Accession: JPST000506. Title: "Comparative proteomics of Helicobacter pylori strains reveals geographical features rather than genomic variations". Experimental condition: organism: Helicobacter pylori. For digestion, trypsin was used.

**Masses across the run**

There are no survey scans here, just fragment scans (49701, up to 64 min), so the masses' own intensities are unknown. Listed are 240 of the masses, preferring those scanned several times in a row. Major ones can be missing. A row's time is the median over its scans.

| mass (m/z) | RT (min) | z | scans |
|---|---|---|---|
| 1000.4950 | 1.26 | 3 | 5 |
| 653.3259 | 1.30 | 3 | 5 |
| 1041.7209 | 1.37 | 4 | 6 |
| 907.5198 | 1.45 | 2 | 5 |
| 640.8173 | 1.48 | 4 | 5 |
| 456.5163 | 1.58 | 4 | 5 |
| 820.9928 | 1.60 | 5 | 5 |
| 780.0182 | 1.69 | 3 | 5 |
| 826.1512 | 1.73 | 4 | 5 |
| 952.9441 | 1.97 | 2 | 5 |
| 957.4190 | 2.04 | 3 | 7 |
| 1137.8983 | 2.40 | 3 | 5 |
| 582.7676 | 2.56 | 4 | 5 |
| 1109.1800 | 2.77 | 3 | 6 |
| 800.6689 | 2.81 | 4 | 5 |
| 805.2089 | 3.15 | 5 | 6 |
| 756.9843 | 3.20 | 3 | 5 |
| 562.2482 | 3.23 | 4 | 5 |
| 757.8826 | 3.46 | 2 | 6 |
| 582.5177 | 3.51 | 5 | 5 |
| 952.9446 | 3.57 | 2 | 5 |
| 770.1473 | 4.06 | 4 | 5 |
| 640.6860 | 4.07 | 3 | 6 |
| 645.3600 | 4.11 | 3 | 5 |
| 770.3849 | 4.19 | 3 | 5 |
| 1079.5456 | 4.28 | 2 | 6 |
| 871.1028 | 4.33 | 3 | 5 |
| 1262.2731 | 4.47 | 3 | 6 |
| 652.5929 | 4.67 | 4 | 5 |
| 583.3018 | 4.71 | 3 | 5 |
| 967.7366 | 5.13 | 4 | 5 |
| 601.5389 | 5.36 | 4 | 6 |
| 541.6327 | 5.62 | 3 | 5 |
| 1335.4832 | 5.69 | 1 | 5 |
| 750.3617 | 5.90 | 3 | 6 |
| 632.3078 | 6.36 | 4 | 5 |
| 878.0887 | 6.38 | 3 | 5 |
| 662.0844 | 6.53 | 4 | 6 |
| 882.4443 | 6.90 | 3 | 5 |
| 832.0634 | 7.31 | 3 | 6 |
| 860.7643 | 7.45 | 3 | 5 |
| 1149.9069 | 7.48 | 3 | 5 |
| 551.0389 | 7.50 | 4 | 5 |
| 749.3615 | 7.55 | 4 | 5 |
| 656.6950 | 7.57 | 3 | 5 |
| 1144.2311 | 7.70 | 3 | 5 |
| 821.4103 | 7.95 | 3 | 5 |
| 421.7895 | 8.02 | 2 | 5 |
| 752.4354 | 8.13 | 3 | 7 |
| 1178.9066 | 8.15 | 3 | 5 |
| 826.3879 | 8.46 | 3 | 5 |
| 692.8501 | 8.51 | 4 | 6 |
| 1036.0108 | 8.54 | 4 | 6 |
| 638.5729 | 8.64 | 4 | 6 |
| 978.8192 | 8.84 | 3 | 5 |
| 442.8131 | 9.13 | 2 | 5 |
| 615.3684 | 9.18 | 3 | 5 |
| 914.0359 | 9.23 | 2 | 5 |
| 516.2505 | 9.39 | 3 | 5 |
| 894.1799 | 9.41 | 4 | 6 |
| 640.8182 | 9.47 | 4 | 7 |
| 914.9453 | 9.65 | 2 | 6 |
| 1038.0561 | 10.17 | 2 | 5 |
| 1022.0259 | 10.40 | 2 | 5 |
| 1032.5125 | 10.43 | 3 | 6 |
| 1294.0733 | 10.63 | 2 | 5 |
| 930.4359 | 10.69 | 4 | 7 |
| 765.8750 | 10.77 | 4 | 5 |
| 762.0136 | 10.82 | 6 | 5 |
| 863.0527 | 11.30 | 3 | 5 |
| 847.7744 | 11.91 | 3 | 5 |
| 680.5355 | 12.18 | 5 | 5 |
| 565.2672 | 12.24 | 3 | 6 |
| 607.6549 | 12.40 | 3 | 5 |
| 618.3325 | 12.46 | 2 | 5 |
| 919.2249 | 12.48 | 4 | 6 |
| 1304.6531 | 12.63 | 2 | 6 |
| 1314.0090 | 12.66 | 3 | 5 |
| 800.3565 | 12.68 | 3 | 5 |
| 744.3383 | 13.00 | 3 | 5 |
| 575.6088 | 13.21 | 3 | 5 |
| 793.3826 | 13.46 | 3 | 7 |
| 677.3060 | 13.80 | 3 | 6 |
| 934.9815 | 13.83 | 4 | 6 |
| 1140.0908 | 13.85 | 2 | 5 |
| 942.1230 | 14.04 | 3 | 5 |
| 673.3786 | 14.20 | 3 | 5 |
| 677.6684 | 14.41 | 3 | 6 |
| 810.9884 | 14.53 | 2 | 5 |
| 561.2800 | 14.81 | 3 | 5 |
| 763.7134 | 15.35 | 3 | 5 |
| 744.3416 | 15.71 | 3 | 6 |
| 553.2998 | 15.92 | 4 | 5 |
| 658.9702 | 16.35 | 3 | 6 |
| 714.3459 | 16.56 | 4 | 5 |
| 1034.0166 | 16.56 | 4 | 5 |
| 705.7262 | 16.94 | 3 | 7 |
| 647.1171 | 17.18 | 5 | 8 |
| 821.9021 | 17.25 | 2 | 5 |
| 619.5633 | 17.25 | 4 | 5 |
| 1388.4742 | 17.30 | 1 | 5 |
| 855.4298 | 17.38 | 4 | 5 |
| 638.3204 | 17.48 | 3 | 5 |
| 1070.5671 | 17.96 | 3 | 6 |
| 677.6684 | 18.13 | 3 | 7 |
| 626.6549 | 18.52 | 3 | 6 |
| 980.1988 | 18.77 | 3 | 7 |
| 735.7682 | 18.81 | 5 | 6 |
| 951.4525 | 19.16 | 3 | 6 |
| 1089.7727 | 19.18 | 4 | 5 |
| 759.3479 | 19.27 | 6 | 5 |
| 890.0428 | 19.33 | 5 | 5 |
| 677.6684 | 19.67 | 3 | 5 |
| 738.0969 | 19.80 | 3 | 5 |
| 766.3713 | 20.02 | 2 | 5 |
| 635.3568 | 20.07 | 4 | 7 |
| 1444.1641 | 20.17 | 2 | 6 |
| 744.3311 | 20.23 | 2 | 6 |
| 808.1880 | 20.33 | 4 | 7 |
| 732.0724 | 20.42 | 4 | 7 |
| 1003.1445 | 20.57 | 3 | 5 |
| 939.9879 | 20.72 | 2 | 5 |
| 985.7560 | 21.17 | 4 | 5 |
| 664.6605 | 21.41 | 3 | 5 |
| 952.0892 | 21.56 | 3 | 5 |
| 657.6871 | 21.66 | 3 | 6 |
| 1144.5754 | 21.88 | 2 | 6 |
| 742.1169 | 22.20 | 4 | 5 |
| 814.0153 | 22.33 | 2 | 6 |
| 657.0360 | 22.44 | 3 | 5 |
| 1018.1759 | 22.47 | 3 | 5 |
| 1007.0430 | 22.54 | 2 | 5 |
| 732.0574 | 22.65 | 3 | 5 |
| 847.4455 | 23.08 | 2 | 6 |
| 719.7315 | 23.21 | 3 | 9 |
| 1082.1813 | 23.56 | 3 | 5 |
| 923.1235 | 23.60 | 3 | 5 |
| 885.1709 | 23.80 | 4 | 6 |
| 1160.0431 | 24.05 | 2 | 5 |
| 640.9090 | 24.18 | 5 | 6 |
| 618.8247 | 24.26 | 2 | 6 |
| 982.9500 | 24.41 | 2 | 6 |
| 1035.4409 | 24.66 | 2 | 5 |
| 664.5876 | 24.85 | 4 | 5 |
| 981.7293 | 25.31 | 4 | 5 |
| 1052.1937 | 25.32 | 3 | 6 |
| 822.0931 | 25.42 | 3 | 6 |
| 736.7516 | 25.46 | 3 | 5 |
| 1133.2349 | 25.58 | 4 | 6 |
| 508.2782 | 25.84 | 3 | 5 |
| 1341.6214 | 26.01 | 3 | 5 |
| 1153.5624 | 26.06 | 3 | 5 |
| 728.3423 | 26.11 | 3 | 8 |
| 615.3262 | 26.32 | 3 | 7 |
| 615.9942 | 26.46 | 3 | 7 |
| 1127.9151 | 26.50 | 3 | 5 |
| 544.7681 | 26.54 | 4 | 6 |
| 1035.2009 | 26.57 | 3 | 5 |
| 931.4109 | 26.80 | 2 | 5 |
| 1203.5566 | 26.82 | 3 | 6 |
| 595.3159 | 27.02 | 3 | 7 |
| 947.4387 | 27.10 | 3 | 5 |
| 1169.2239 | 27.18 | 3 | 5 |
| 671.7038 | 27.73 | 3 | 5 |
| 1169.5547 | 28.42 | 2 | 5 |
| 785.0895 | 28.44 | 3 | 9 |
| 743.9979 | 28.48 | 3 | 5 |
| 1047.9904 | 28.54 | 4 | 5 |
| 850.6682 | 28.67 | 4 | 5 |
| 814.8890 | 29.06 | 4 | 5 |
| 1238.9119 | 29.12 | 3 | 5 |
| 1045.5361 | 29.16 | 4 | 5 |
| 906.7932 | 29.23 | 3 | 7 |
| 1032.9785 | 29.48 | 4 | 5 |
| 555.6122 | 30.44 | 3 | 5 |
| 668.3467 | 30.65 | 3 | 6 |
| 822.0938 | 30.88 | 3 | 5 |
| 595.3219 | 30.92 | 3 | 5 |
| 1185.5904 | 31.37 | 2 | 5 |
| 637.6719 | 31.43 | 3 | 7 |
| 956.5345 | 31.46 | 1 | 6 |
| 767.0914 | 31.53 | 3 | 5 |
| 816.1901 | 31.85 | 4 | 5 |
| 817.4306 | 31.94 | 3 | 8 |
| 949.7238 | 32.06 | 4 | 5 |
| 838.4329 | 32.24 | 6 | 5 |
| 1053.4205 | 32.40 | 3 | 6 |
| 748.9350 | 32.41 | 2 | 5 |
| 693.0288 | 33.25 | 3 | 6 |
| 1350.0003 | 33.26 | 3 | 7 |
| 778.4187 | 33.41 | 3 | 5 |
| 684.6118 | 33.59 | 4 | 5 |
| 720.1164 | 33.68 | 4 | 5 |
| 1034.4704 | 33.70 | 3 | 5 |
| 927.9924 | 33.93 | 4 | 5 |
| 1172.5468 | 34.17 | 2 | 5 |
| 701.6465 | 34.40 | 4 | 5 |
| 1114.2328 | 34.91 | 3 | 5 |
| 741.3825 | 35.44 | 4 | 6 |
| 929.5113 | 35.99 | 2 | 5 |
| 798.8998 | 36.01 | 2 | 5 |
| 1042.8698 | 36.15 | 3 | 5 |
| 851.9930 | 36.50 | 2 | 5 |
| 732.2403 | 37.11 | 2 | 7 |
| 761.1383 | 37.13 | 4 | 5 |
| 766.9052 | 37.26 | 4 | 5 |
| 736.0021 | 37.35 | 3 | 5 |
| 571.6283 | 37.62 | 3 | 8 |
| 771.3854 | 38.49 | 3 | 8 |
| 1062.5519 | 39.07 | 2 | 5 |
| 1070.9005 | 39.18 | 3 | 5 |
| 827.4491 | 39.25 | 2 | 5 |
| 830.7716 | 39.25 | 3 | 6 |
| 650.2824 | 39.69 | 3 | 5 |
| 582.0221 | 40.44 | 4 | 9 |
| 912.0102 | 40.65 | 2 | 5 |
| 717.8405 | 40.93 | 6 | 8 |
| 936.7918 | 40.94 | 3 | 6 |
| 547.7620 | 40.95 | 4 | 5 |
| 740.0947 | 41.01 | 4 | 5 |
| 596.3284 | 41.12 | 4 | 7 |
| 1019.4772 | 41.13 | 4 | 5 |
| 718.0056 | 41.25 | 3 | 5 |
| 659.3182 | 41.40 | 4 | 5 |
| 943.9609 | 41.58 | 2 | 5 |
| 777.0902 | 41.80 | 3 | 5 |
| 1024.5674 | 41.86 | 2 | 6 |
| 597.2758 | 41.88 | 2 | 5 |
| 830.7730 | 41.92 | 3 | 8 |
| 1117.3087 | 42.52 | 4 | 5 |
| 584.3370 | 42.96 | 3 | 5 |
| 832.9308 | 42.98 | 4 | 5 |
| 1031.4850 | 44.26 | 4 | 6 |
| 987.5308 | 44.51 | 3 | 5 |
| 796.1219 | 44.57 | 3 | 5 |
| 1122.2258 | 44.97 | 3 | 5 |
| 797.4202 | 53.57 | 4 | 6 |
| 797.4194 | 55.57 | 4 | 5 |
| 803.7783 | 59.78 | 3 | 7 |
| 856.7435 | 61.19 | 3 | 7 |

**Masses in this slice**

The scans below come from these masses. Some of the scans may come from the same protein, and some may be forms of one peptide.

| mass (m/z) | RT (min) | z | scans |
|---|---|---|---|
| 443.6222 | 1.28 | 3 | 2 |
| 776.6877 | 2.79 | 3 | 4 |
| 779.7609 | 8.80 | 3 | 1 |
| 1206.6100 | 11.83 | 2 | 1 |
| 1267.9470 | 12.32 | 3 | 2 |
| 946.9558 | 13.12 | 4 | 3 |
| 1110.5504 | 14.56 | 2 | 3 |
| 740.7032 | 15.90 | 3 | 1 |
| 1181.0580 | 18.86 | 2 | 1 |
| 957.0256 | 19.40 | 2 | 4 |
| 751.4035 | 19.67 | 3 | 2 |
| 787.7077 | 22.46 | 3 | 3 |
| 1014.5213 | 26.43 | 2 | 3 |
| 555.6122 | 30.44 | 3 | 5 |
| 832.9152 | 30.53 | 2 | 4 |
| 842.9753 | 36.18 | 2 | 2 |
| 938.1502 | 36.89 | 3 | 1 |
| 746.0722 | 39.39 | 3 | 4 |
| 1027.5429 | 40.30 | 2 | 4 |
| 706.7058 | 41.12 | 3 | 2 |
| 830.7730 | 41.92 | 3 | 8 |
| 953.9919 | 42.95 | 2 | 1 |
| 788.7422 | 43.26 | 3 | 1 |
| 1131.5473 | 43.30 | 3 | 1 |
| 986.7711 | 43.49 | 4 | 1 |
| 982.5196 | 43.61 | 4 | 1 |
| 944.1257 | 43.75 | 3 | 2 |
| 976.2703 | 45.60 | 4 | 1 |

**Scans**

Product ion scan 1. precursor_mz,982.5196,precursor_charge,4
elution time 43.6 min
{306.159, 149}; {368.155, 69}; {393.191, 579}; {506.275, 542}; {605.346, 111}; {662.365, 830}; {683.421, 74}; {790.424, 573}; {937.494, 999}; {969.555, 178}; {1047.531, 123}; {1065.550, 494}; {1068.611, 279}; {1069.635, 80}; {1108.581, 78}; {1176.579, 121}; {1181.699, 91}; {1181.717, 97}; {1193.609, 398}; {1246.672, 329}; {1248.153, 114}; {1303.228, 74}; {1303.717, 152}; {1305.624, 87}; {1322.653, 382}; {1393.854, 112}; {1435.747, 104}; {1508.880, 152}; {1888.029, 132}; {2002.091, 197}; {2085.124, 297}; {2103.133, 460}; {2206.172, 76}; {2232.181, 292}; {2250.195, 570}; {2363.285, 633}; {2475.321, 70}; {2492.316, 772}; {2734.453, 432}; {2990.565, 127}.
Leading candidate: RLNSVLTGQVILVDHNQNTFIEIEQQFQGVLSMR
Match confidence: 0.60
Close rivals: RLNSVLTGQVILVDNHQNTFIEIEQQFQGVLSMR (confidence 0.40)
The evidence is split between these peptides.
Fragments explained for the leading candidate:
306.159: y2+
393.191: y3+
506.275: y4+
605.346: y5+
662.365: y6+
683.421: b6+
790.424: y7+
937.494: y8+
969.555: b9+
1047.531: y9-H2O+
1065.550: y9+
1068.611: b10+
1176.579: y10-NH3+
1181.699: b11+
1193.609: y10+
1246.672: b22++
1305.624: y11-NH3+
1322.653: y11+
1393.854: b13+
1435.747: y12+
1508.880: b14+
1888.029: b17+
2002.091: b18+
2085.124: b19-H2O+
2103.133: b19+
2232.181: b20-H2O+
2250.195: b20+
2363.285: b21+
2475.321: b22-NH3+
2492.316: b22+
2734.453: b24+
2990.565: b26+

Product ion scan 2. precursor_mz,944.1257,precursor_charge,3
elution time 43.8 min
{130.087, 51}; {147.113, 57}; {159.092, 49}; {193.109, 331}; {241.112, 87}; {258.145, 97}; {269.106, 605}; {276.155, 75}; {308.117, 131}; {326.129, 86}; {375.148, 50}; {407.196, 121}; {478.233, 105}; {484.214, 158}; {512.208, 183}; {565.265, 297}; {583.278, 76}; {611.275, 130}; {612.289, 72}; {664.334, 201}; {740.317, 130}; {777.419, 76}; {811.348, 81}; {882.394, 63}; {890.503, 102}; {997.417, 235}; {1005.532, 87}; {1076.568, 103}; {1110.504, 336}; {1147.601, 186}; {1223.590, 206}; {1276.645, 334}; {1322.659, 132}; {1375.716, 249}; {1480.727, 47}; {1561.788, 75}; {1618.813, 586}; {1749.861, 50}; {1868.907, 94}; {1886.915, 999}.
Leading candidate: no reliable match

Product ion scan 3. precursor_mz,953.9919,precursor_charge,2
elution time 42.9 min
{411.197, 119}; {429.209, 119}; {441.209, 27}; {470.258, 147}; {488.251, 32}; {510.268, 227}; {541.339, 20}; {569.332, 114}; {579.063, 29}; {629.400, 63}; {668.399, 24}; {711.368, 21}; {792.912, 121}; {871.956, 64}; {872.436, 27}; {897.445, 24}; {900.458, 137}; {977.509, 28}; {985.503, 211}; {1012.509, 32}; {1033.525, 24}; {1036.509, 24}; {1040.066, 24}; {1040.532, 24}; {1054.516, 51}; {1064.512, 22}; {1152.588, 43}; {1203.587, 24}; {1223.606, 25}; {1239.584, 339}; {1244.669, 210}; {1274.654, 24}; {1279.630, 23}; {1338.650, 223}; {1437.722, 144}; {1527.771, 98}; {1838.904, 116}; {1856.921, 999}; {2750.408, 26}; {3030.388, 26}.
Leading candidate: GVVDVVVC(+57.02)DGFMGNVVLK
Match confidence: 0.60
Peaks accounted for:
470.258: b5+
569.332: b6+
629.400: y6+
668.399: b7+
1239.584: y11+
1338.650: y12+
1437.722: y13+

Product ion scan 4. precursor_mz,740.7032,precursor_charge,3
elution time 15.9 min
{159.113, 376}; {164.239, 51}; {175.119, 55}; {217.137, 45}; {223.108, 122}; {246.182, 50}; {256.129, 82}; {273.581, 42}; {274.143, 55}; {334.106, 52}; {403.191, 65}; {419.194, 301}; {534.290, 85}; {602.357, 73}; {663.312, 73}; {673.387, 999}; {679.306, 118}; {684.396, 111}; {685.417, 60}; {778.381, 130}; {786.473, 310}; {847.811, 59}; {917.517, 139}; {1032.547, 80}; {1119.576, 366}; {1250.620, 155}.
Leading candidate: SVSYIGLSYMSDMLANEIVK
Match confidence: 0.90
Peaks accounted for:
159.113: a2+
246.182: y2+
256.129: b3-H2O+
274.143: b3+
334.106: internal MSD
419.194: b4-H2O+
602.357: y5+
673.387: y6+
786.473: y7+
917.517: y8+
1032.547: y9+
1119.576: y10+
1250.620: y11+

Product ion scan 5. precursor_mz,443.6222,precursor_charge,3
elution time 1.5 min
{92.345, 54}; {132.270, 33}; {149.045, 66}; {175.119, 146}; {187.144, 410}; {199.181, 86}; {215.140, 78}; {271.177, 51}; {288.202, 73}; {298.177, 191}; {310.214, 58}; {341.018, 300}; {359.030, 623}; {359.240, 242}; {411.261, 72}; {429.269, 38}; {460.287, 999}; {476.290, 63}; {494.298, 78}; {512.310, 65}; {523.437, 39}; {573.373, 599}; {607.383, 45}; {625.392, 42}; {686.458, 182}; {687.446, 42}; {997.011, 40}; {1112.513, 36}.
Leading candidate: LTTITLLLTALR
Match confidence: 0.99
Peaks accounted for:
175.119: y1+
187.144: a2+
215.140: b2+
271.177: y2-NH3+
288.202: y2+
298.177: b3-H2O+
359.240: y3+
411.261: b4-H2O+
429.269: b4+
460.287: y4+
512.310: b5-H2O+
573.373: y5+
625.392: b6-H2O+
686.458: y6+

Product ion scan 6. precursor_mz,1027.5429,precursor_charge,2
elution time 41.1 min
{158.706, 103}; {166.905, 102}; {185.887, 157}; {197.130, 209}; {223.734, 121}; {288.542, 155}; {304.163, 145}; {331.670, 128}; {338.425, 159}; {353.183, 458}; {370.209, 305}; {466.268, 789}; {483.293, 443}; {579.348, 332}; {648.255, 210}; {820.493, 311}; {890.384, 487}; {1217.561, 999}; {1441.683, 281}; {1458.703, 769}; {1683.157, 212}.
Leading candidate: QLQLIQLVEVLEDNDER
Match confidence: 0.90
Peaks accounted for:
304.163: y2+
353.183: b3-NH3+
370.209: b3+
466.268: b4-NH3+
483.293: b4+
579.348: b5-NH3+
648.255: y5+
820.493: b7-NH3+
890.384: y7+
1217.561: y10+
1441.683: y12-NH3+
1458.703: y12+

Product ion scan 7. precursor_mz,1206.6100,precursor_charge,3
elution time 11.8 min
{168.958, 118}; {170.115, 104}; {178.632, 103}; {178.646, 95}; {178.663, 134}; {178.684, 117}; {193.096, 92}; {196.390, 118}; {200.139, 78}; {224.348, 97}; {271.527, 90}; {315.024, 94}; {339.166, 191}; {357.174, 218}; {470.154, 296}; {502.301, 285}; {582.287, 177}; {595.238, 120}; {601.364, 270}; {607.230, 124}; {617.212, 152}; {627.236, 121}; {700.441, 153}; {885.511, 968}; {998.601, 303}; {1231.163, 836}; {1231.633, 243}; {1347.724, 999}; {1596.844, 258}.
Leading candidate: SLALSLSFNPVGAEEDGGFMTFGYELGQVVQQVK
Match confidence: 0.60
Peaks accounted for:
357.174: internal VGAE
502.301: y4+
601.364: y5+
700.441: y6+
885.511: y8+
998.601: y9+
1347.724: y12+

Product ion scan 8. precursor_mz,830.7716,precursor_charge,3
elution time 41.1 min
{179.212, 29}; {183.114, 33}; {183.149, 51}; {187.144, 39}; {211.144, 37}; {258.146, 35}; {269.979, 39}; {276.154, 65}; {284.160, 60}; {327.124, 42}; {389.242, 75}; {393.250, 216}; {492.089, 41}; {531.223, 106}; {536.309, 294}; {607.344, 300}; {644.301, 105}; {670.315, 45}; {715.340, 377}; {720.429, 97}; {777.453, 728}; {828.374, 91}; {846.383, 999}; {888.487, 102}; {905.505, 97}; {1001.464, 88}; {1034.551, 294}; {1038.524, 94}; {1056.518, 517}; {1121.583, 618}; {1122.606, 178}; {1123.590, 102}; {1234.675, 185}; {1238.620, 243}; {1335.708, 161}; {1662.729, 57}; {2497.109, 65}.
Leading candidate: ETYHIAMPLVTLSEQGIAFLEK
Match confidence: 0.99
Peaks accounted for:
183.149: internal PL-CO
211.144: internal PL
258.146: y2-H2O+
276.154: y2+
389.242: y3+
531.223: b4+
536.309: y4+
607.344: y5+
644.301: b5+
715.340: b6+
720.429: y6+
777.453: y7+
828.374: b7-H2O+
846.383: b7+
888.487: y16++
905.505: y8+
1034.551: y9+
1038.524: b9-H2O+
1056.518: b9+
1121.583: y10+
1234.675: y11+
1238.620: b11-H2O+
1335.708: y12+

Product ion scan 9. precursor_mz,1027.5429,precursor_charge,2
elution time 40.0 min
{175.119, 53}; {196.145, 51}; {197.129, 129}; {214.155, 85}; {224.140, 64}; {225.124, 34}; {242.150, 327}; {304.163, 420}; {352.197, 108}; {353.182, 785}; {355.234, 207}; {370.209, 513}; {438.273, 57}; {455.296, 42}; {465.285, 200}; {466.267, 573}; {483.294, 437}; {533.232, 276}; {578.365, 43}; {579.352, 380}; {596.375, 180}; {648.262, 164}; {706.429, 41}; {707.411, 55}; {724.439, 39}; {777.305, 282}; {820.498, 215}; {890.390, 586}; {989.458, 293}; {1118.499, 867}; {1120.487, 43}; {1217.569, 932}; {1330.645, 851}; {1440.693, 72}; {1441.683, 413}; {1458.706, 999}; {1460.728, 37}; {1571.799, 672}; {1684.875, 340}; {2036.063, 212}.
Same precursor as scan 6. The peaks in common include that scan's b3+, b4+, y2+, y5+, y7+, y10+ and y12+.
Leading candidate: QLQLIQLVEVLEDNDER
Match confidence: 0.99
Peaks accounted for:
175.119: y1+
214.155: a2+
224.140: b2-H2O+
225.124: b2-NH3+
242.150: b2+
304.163: y2+
352.197: b3-H2O+
353.182: b3-NH3+
355.234: internal LQL
370.209: b3+
455.296: a4+
465.285: b4-H2O+
466.267: b4-NH3+
483.294: b4+
533.232: y4+
578.365: b5-H2O+
579.352: b5-NH3+
596.375: b5+
648.262: y5+
706.429: b6-H2O+
707.411: b6-NH3+
724.439: b6+
777.305: y6+
820.498: b7-NH3+
890.390: y7+
989.458: y8+
1118.499: y9+
1217.569: y10+
1330.645: y11+
1440.693: y12-H2O+
1441.683: y12-NH3+
1458.706: y12+
1571.799: y13+
1684.875: y14+

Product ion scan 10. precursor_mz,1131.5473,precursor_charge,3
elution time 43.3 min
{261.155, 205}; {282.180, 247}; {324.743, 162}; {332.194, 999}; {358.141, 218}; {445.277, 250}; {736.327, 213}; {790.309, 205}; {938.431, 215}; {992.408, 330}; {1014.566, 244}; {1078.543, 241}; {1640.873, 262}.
Leading candidate: GELC(+57.02)GEFPLAIWQTGSGTQTNMNLNEVIANK
Match confidence: 0.60
Peaks accounted for:
261.155: y2+
282.180: internal PLA
332.194: y3+
445.277: y4+
1014.566: y9+

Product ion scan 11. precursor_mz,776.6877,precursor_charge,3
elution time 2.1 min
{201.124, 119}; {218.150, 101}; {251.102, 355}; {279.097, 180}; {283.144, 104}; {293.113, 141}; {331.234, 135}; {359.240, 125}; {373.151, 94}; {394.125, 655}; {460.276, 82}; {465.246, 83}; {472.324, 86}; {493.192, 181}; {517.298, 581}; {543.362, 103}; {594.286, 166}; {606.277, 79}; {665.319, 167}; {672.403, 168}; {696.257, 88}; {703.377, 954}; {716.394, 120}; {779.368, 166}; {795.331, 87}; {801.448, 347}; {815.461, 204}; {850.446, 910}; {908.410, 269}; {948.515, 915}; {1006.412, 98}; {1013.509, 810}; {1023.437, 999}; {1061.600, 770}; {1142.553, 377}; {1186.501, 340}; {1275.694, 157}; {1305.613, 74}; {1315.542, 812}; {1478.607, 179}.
Leading candidate: DLVYEANEDYEHFWGELAK
Match confidence: 0.90
Peaks accounted for:
201.124: a2+
218.150: y2+
331.234: y3+
373.151: internal WGE
460.276: y4+
517.298: y5+
703.377: y6+
850.446: y7+
1478.607: b12+
Probable co-eluting peptide: DYDVLFEEAIALR (2+), giving b2+ 279.097, y3+ 359.240, b3+ 394.125, y4+ 472.324, b4+ 493.192, y5+ 543.362, b5+ 606.277, y6+ 672.403, y7+ 801.448, y8+ 948.515, y9+ 1061.600, y11+ 1275.694

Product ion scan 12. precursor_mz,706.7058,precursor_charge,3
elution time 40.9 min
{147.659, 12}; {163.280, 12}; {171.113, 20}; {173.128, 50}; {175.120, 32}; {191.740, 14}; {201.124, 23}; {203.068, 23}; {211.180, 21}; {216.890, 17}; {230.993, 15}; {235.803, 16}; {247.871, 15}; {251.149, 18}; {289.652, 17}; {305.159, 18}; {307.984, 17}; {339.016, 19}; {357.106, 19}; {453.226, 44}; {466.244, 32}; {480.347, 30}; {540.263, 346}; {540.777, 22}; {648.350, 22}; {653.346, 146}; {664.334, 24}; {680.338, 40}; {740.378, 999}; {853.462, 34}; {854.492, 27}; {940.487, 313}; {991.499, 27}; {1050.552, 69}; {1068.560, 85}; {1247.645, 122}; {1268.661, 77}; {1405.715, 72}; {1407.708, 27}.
Leading candidate: GIDSNLIHSLQSISLSMFR
Match confidence: 0.99
Peaks accounted for:
171.113: b2+
173.128: internal SL-CO
175.120: y1+
201.124: internal SL
203.068: internal DS
251.149: internal IH
305.159: y2-NH3+
453.226: y3+
466.244: internal HSLQ
540.263: y4+
653.346: y5+
740.378: y6+
853.462: y7+
940.487: y8+
1050.552: b10+
1068.560: y9+
1247.645: b12-H2O+
1268.661: y11+
1405.715: y12+

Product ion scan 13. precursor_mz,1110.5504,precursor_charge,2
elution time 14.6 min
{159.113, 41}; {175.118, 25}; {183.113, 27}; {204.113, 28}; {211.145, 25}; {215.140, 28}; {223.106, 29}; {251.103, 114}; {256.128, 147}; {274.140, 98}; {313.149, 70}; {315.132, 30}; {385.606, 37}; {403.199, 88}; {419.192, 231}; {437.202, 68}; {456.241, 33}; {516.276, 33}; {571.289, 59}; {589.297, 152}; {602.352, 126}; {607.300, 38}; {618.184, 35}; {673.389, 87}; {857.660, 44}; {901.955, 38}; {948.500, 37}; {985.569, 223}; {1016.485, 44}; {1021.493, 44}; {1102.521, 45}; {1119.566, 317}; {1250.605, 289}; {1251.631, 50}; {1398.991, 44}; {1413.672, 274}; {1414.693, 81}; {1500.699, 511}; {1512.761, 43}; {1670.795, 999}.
The same neutral mass as scan 4, in a different charge state. Recurring here: scan 4's b3+, y5+, y6+, y10+ and y11+.
Leading candidate: SVSYIGLSYMSDMLANEIVK
Match confidence: 0.99
Peaks accounted for:
159.113: a2+
223.106: internal SY-CO
251.103: internal SY
256.128: b3-H2O+
274.140: b3+
419.192: b4-H2O+
437.202: b4+
456.241: internal NEIV
589.297: b6-H2O+
602.352: y5+
607.300: b6+
673.389: y6+
1119.566: y10+
1250.605: y11+
1413.672: y12+
1500.699: y13+
1670.795: y15+

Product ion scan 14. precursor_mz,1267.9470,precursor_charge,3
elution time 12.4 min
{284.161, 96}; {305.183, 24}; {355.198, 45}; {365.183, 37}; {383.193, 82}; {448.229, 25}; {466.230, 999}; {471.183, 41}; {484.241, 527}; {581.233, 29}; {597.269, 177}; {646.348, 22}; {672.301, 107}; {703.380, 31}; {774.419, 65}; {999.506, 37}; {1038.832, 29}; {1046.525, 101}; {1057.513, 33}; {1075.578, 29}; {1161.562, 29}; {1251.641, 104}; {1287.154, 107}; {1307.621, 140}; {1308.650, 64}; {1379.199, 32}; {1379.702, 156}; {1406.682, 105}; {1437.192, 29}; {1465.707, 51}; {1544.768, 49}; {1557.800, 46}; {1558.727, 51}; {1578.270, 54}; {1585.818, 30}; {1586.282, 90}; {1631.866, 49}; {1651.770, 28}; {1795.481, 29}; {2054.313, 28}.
Leading candidate: QASITMGPSGNGGAAGAFLDAALAQHVFNSANAGNDLSAK
Match confidence: 0.60
Peaks accounted for:
305.183: y3+
383.193: b4-NH3+
484.241: b5-NH3+
672.301: b7-NH3+
1057.513: y21++
1161.562: y12+
1251.641: y25++
1287.154: y26++
1308.650: y13+
1379.702: y29++
1544.768: y15+
1558.727: b18-NH3+
1578.270: b34++

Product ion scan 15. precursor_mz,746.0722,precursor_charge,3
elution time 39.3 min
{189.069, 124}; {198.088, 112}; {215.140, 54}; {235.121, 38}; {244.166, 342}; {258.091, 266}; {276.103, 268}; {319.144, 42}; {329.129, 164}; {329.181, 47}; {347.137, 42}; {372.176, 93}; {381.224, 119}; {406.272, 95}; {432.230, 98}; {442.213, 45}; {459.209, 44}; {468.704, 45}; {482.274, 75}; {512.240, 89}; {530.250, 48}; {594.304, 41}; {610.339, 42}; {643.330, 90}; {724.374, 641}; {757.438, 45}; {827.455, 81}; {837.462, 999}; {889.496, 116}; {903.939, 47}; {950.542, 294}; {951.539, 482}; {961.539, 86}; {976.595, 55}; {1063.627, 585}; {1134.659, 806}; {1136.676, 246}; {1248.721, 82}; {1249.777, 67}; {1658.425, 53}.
Leading candidate: MGSALASLEEIALILNQTHPK
Match confidence: 0.99
Peaks accounted for:
189.069: b2+
235.121: internal HP
244.166: y2+
258.091: b3-H2O+
276.103: b3+
319.144: a4+
329.129: b4-H2O+
329.181: internal GSAL
347.137: b4+
372.176: internal LEE
381.224: y3+
442.213: b5-H2O+
459.209: internal SLEE
482.274: y4+
610.339: y5+
724.374: y6+
837.462: y7+
950.542: y8+
1063.627: y9+
1134.659: y10+

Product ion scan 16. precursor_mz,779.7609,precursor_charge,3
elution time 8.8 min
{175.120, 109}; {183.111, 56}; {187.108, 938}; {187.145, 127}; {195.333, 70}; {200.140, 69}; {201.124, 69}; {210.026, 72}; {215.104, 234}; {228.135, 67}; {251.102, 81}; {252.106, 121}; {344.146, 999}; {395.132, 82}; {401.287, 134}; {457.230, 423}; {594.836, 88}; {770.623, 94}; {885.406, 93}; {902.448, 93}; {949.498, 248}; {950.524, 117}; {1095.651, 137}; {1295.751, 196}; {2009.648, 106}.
Leading candidate: DVEIVAINSTAETETLLHLIR
Match confidence: 0.90
Peaks accounted for:
175.120: y1+
187.108: a2+
200.140: internal IN-CO
215.104: b2+
228.135: internal IN
344.146: b3+
401.287: y3+
457.230: b4+
1095.651: y9+
1295.751: y11+

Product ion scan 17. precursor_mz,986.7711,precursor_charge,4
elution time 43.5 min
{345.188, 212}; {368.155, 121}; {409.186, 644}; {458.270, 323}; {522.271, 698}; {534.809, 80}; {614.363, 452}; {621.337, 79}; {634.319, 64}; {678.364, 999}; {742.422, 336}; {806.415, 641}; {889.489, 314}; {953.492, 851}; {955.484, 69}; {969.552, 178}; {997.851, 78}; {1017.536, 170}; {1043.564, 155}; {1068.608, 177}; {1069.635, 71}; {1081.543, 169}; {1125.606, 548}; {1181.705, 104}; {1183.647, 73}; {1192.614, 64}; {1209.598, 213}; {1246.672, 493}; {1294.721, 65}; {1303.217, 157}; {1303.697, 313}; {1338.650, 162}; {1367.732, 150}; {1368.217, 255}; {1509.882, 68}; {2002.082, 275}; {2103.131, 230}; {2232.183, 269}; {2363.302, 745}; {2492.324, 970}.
Leading candidate: RLNSVLTGQVILVDHNQNTFIEIEQQFQGVLSM(+15.99)R picked at isotope +1
Match confidence: 0.75
Close rivals: RLNSVLTGQVILVDNHQNTFIEIEQQFQGVLSM(+15.99)R picked at isotope +1 (confidence 0.25)
The evidence is split between these peptides.
Fragments explained for the leading candidate:
345.188: y3-CH4SO+
409.186: y3+
458.270: y4-CH4SO+
522.271: y4+
534.809: b10++
614.363: y6-CH4SO+
621.337: y5+
678.364: y6+
742.422: y7-CH4SO+
806.415: y7+
889.489: y8-CH4SO+
953.492: y8+
969.552: b9+
1043.564: b19-NH3++
1068.608: b10+
1081.543: y9+
1125.606: b20++
1181.705: b11+
1209.598: y10+
1246.672: b22++
1294.721: b23-NH3++
1303.217: b23++
1338.650: y11+
1367.732: b24++
2002.082: b18+
2103.131: b19+
2232.183: b20-H2O+
2363.302: b21+
2492.324: b22+

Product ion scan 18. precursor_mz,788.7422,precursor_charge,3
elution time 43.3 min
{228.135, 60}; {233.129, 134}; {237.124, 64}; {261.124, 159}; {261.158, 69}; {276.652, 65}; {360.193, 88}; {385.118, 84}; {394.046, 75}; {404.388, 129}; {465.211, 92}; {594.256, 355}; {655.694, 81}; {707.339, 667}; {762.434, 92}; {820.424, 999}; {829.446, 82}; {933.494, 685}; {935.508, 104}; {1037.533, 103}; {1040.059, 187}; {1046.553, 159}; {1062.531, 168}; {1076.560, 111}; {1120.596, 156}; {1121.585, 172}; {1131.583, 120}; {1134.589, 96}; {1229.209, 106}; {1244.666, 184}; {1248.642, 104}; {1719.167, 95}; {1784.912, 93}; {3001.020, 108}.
Leading candidate: DINKLDFSIANAEIIIEC(+57.02)TGK
Match confidence: 0.90
Peaks accounted for:
228.135: internal IN
465.211: y4+
594.256: y5+
707.339: y6+
820.424: y7+
829.446: b15++
933.494: y8+
1046.553: b9+

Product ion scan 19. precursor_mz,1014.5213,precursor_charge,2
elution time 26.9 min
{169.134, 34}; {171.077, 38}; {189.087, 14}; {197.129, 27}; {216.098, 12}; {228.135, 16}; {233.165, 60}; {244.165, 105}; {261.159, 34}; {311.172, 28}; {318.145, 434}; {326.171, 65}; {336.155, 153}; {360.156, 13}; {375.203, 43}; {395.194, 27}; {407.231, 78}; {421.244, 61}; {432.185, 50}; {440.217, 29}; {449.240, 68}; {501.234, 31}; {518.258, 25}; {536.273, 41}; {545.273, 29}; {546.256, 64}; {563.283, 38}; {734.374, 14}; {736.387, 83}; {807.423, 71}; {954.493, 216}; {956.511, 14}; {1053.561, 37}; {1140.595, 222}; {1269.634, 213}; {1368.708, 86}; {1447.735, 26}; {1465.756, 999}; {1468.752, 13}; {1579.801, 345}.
Leading candidate: TSFINPVESVFASLEYPK
Match confidence: 0.99
Peaks accounted for:
169.134: internal PV-CO
171.077: b2-H2O+
189.087: b2+
197.129: internal PV
228.135: internal IN
233.165: internal FI-CO
244.165: y2+
261.159: internal FI
311.172: internal NPV
318.145: b3-H2O+
326.171: internal PVE
336.155: b3+
375.203: internal FIN
407.231: y3+
421.244: a4+
440.217: internal NPVE
449.240: b4+
518.258: y4-H2O+
536.273: y4+
545.273: b5-H2O+
546.256: b5-NH3+
563.283: b5+
736.387: y6+
807.423: y7+
954.493: y8+
1053.561: y9+
1140.595: y10+
1269.634: y11+
1368.708: y12+
1447.735: y13-H2O+
1465.756: y13+
1579.801: y14+

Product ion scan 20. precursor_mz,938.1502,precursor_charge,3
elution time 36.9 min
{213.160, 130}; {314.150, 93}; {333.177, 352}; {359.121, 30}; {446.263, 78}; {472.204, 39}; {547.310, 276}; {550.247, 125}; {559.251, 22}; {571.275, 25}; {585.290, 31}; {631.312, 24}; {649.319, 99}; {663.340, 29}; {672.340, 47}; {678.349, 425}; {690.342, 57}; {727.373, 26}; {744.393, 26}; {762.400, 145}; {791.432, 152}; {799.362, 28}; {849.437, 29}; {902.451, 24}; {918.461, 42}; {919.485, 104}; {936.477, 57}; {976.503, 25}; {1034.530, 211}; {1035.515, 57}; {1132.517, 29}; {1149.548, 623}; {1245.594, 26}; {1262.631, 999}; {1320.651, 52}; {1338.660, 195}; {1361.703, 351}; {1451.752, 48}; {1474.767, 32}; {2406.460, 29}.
Leading candidate: LVSSDFISSPFSAIVIDDQIMTIGEK
Match confidence: 0.99
Peaks accounted for:
213.160: b2+
333.177: y3+
359.121: internal DDQ
446.263: y4+
472.204: internal IDDQ
547.310: y5+
631.312: b6-H2O+
649.319: b6+
672.340: y12-H2O++
678.349: y6+
744.393: b7-H2O+
762.400: b7+
791.432: y7+
849.437: b8+
918.461: b9-H2O+
919.485: y8+
936.477: b9+
1034.530: y9+
1132.517: y10-NH3+
1149.548: y10+
1245.594: y11-NH3+
1262.631: y11+
1320.651: b13-H2O+
1338.660: b13+
1361.703: y12+
1451.752: b14+
1474.767: y13+

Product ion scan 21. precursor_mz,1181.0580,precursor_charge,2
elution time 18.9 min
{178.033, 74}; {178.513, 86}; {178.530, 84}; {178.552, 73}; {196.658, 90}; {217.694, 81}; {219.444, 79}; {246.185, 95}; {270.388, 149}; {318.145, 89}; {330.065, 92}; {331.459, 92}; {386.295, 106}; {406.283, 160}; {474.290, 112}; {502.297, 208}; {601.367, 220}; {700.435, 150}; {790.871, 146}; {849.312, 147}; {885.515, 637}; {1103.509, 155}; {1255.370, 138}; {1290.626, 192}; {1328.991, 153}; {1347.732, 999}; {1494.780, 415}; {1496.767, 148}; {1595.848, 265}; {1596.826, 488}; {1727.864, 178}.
Leading candidate: EEDGGFMTFGYELGQVVQQVK
Match confidence: 0.90
Peaks accounted for:
246.185: y2+
502.297: y4+
601.367: y5+
700.435: y6+
849.312: b8-H2O+
885.515: y8+
1347.732: y12+
1494.780: y13+
1595.848: y14+

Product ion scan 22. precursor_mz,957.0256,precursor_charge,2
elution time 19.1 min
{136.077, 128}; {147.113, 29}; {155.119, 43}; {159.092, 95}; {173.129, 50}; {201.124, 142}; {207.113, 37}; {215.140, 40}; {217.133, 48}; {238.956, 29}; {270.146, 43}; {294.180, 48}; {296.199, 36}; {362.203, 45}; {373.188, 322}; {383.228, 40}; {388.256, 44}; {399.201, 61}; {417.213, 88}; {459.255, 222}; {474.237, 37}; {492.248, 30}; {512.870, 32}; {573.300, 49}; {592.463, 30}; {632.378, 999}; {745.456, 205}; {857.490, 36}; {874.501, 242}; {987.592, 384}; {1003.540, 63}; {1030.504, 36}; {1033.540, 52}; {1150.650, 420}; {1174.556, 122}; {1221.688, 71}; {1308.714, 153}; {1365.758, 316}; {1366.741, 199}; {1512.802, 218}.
Leading candidate: LSLSFGSAYIELPFQIK
Match confidence: 0.99
Peaks accounted for:
136.077: Imm-Y
147.113: y1+
173.129: a2+
201.124: b2+
296.199: b3-H2O+
373.188: internal PFQ
383.228: b4-H2O+
388.256: y3+
632.378: y5+
745.456: y6+
857.490: y7-NH3+
874.501: y7+
987.592: y8+
1150.650: y9+
1221.688: y10+
1308.714: y11+
1365.758: y12+
1512.802: y13+

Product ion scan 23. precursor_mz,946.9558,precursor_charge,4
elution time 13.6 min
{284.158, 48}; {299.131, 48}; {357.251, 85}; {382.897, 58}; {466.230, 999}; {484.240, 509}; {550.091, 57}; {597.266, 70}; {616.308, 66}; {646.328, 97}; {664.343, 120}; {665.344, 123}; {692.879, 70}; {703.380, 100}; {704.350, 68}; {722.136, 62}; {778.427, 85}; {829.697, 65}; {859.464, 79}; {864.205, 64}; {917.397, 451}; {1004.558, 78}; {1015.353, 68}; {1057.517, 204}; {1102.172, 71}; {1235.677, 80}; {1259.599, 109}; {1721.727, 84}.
Leading candidate: (-17.03)-QASITMGPSGNGGAAGAFLDAALAQHVFNSANAGNDLSAK
Match confidence: 0.60
Peaks accounted for:
466.230: b5-H2O+
484.240: b5+
597.266: b6-H2O+
704.350: y7+
1057.517: y21++

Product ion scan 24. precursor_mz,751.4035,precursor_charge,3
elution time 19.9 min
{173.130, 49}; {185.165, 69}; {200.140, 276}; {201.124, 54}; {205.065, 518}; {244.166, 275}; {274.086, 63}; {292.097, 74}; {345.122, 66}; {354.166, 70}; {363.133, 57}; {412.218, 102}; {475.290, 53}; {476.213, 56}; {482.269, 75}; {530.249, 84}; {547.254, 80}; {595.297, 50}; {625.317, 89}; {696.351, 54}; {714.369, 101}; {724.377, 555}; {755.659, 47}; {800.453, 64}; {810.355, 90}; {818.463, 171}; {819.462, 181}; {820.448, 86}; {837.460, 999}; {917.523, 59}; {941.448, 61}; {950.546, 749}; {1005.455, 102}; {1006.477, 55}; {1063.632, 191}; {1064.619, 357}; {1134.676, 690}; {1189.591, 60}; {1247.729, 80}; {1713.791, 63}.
Relative to scan 15, this peptide measures about 15.99 Da heavier. The peaks in common include that scan's y2+, y4+, y6+, y7+, y8+, y9+ and y10+. Shifted by that mass: scan 15's b2+ to 205.065, b3+ to 292.097, b4+ to 363.133.
Leading candidate: M(+15.99)GSALASLEEIALILNQTHPK
Match confidence: 0.99
Peaks accounted for:
173.130: internal SL-CO
201.124: internal SL
205.065: b2+
244.166: y2+
274.086: b3-H2O+
292.097: b3+
345.122: b4-H2O+
363.133: b4+
412.218: b5-CH4SO+
476.213: b5+
482.269: y4+
547.254: b6+
724.377: y6+
819.462: y7-H2O+
837.460: y7+
950.546: y8+
1005.455: b10+
1063.632: y9+
1134.676: y10+
1189.591: b12+

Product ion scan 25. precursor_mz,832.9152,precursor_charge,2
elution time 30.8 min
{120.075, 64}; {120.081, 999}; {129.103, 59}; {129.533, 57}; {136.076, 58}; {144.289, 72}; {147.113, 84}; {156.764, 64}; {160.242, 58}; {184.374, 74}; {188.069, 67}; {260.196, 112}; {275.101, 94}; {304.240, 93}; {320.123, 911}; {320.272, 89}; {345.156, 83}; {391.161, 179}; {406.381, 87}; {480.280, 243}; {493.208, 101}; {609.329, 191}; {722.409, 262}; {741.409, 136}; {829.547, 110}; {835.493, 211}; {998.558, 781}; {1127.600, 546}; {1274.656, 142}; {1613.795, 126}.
Leading candidate: FGDAFEYLIGEYLK
Match confidence: 0.98
Peaks accounted for:
120.081: Imm-F
129.103: y1-H2O+
136.076: Imm-Y
147.113: y1+
260.196: y2+
320.123: b3+
391.161: b4+
609.329: y5+
722.409: y6+
835.493: y7+
998.558: y8+
1127.600: y9+
1274.656: y10+

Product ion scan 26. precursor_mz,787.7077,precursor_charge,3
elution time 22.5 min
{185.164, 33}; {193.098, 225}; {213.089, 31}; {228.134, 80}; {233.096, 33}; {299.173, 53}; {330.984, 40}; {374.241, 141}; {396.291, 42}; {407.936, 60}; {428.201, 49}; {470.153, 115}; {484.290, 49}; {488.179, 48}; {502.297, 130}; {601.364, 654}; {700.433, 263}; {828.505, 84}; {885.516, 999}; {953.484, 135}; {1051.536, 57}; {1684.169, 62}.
Same neutral mass as scan 21, at another charge, but 4 min later. The peaks in common include scan 21's y4+, y5+, y6+ and y8+.
Leading candidate: EEDGGFMTFGYELGQVVQQVK
Match confidence: 0.90
Peaks accounted for:
228.134: internal QV
233.096: internal MT
299.173: internal LGQ
374.241: y3+
470.153: b5-H2O+
484.290: y4-H2O+
502.297: y4+
601.364: y5+
700.433: y6+
828.505: y7+
885.516: y8+

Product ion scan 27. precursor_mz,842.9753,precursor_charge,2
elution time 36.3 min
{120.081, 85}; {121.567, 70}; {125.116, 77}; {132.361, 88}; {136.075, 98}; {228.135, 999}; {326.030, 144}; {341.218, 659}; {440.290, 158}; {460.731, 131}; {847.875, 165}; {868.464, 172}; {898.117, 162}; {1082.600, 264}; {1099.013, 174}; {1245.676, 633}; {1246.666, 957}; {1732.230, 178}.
Leading candidate: INLVYTLFSAQFLR
Match confidence: 0.90
Peaks accounted for:
120.081: Imm-F
136.075: Imm-Y
228.135: b2+
341.218: b3+
440.290: b4+
868.464: y7+
1082.600: y9+
1245.676: y10+

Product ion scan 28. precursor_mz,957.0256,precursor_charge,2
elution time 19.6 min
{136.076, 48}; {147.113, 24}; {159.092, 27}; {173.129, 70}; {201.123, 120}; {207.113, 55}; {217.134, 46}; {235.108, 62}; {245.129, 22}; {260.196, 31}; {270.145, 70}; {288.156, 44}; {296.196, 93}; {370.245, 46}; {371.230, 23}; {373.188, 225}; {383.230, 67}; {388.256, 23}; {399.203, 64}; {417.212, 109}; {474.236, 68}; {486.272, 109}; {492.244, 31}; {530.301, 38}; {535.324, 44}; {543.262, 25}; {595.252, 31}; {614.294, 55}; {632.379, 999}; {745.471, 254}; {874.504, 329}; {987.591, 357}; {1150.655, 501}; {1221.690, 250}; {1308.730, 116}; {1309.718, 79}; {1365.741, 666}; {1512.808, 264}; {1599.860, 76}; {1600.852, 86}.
The same precursor as scan 22. Shared peaks include that scan's y6+, y7+, y8+, y9+, y10+, y11+, y12+ and y13+.
Leading candidate: LSLSFGSAYIELPFQIK
Match confidence: 0.99
Peaks accounted for:
136.076: Imm-Y
147.113: y1+
173.129: a2+
201.123: b2+
207.113: internal SF-CO
217.134: internal PF-CO
235.108: internal SF
245.129: internal PF
260.196: y2+
270.145: internal SLS-H2O
288.156: internal SLS
296.196: b3-H2O+
370.245: y3-H2O+
371.230: y3-NH3+
373.188: internal PFQ
383.230: b4-H2O+
388.256: y3+
486.272: internal LPFQ
530.301: b5-H2O+
535.324: y4+
632.379: y5+
745.471: y6+
874.504: y7+
987.591: y8+
1150.655: y9+
1221.690: y10+
1308.730: y11+
1365.741: y12+
1512.808: y13+
1599.860: y14+
1600.852: y14+ isotope

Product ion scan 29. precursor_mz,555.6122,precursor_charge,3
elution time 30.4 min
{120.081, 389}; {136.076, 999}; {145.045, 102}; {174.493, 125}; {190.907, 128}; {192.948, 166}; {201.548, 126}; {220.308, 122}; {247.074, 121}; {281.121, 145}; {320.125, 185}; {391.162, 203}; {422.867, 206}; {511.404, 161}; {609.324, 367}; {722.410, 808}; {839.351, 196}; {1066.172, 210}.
The same neutral mass as scan 25, at another charge and at about the same time. Recurring here: that scan's b3+, b4+, y5+ and y6+.
Leading candidate: FGDAFEYLIGEYLK
Match confidence: 0.90
Peaks accounted for:
120.081: Imm-F
136.076: Imm-Y
320.125: b3+
391.162: b4+
609.324: y5+
722.410: y6+

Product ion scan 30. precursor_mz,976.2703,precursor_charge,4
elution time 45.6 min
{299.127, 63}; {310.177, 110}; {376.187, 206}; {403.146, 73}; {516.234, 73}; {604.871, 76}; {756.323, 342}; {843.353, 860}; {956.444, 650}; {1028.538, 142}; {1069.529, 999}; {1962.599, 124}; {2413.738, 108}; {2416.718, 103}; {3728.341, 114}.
Leading candidate: LDFLQSATGLILALFMIAHMFLVSSILISDEAMYK
Match confidence: 0.60
Peaks accounted for:
310.177: y2+
376.187: b3+
403.146: internal SDEA
756.323: y6+
843.353: y7+
956.444: y8+
1028.538: b10-H2O+
1069.529: y9+

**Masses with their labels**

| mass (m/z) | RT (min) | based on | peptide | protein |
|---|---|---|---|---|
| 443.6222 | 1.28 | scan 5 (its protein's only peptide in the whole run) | LTTITLLLTALR | DUF262 domain-containing protein (A0A7Z6YBW8) (rests on one peptide) |
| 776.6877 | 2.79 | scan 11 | DLVYEANEDYEHFWGELAK | a variant or close relative of acsA |
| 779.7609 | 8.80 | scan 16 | DVEIVAINSTAETETLLHLIR | gap |
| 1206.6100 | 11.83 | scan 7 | SLALSLSFNPVGAEEDGGFMTFGYELGQVVQQVK (uncertain) | alpB, if the peptide is right |
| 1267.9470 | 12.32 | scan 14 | QASITMGPSGNGGAAGAFLDAALAQHVFNSANAGNDLSAK (uncertain) | alpB, if the peptide is right |
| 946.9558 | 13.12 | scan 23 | (-17.03)-QASITMGPSGNGGAAGAFLDAALAQHVFNSANAGNDLSAK (uncertain) | alpB, if the peptide is right |
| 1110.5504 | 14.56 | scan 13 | SVSYIGLSYMSDMLANEIVK | a variant or close relative of bamA |
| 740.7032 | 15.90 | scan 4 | SVSYIGLSYMSDMLANEIVK | a variant or close relative of bamA |
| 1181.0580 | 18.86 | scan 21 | EEDGGFMTFGYELGQVVQQVK | alpB |
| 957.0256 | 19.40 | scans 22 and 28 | LSLSFGSAYIELPFQIK | ccsA |
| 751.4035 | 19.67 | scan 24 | M(+15.99)GSALASLEEIALILNQTHPK | hldE |
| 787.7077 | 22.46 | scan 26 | EEDGGFMTFGYELGQVVQQVK | alpB |
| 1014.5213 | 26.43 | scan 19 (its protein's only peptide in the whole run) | TSFINPVESVFASLEYPK | Fibronectin type III domain-containing protein (A0A7K1P0N3) (rests on one peptide) |
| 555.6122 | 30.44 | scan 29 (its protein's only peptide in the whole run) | FGDAFEYLIGEYLK | hypAIVR (rests on one peptide) |
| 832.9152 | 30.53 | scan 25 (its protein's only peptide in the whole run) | FGDAFEYLIGEYLK | hypAIVR (rests on one peptide) |
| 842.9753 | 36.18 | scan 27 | INLVYTLFSAQFLR | ccsA |
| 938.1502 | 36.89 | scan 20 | LVSSDFISSPFSAIVIDDQIMTIGEK | a variant or close relative of gap |
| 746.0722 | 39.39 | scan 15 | MGSALASLEEIALILNQTHPK | hldE |
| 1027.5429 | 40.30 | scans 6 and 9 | QLQLIQLVEVLEDNDER | a variant or close relative of nusA |
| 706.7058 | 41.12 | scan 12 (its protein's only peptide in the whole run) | GIDSNLIHSLQSISLSMFR | Class II aldolase/adducin N-terminal domain-containing protein (A0AAN1K363) (rests on one peptide) |
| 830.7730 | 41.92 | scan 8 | ETYHIAMPLVTLSEQGIAFLEK | hldE |
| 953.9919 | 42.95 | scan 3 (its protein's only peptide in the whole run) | GVVDVVVC(+57.02)DGFMGNVVLK (uncertain) | plsX, if the peptide is right (rests on one peptide) |
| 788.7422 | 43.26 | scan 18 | DINKLDFSIANAEIIIEC(+57.02)TGK | gap |
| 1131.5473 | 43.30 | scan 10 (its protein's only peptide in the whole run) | GELC(+57.02)GEFPLAIWQTGSGTQTNMNLNEVIANK (uncertain) | fumC, if the peptide is right (rests on one peptide) |
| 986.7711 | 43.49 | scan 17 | RLNSVLTGQVILVDHNQNTFIEIEQQFQGVLSM(+15.99)R picked at isotope +1 (uncertain) | a variant or close relative of nusA, if the peptide is right |
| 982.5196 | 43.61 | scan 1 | RLNSVLTGQVILVDHNQNTFIEIEQQFQGVLSMR (uncertain) | a variant or close relative of nusA, if the peptide is right |
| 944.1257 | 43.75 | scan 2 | unknown | - |
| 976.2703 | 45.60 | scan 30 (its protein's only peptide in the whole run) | LDFLQSATGLILALFMIAHMFLVSSILISDEAMYK (uncertain) | frdC, if the peptide is right (rests on one peptide) |

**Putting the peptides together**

- Scans 8, 15 and 24: 2 peptides of Bifunctional protein HldE (hldE, O25529). These scans cover residues 218-239 and 294-314 of its 461 residues.
- Scans 16, 18 and 20: 3 peptides of Type I glyceraldehyde-3-phosphate dehydrogenase (gap, A0A7K1NZP3) or of its close relatives.
- Scans 22, 27 and 28: 2 peptides of Cytochrome c biogenesis protein CcsA (ccsA, A0ABD7CCV1). These scans cover residues 218-234 and 531-544 of its 936 residues.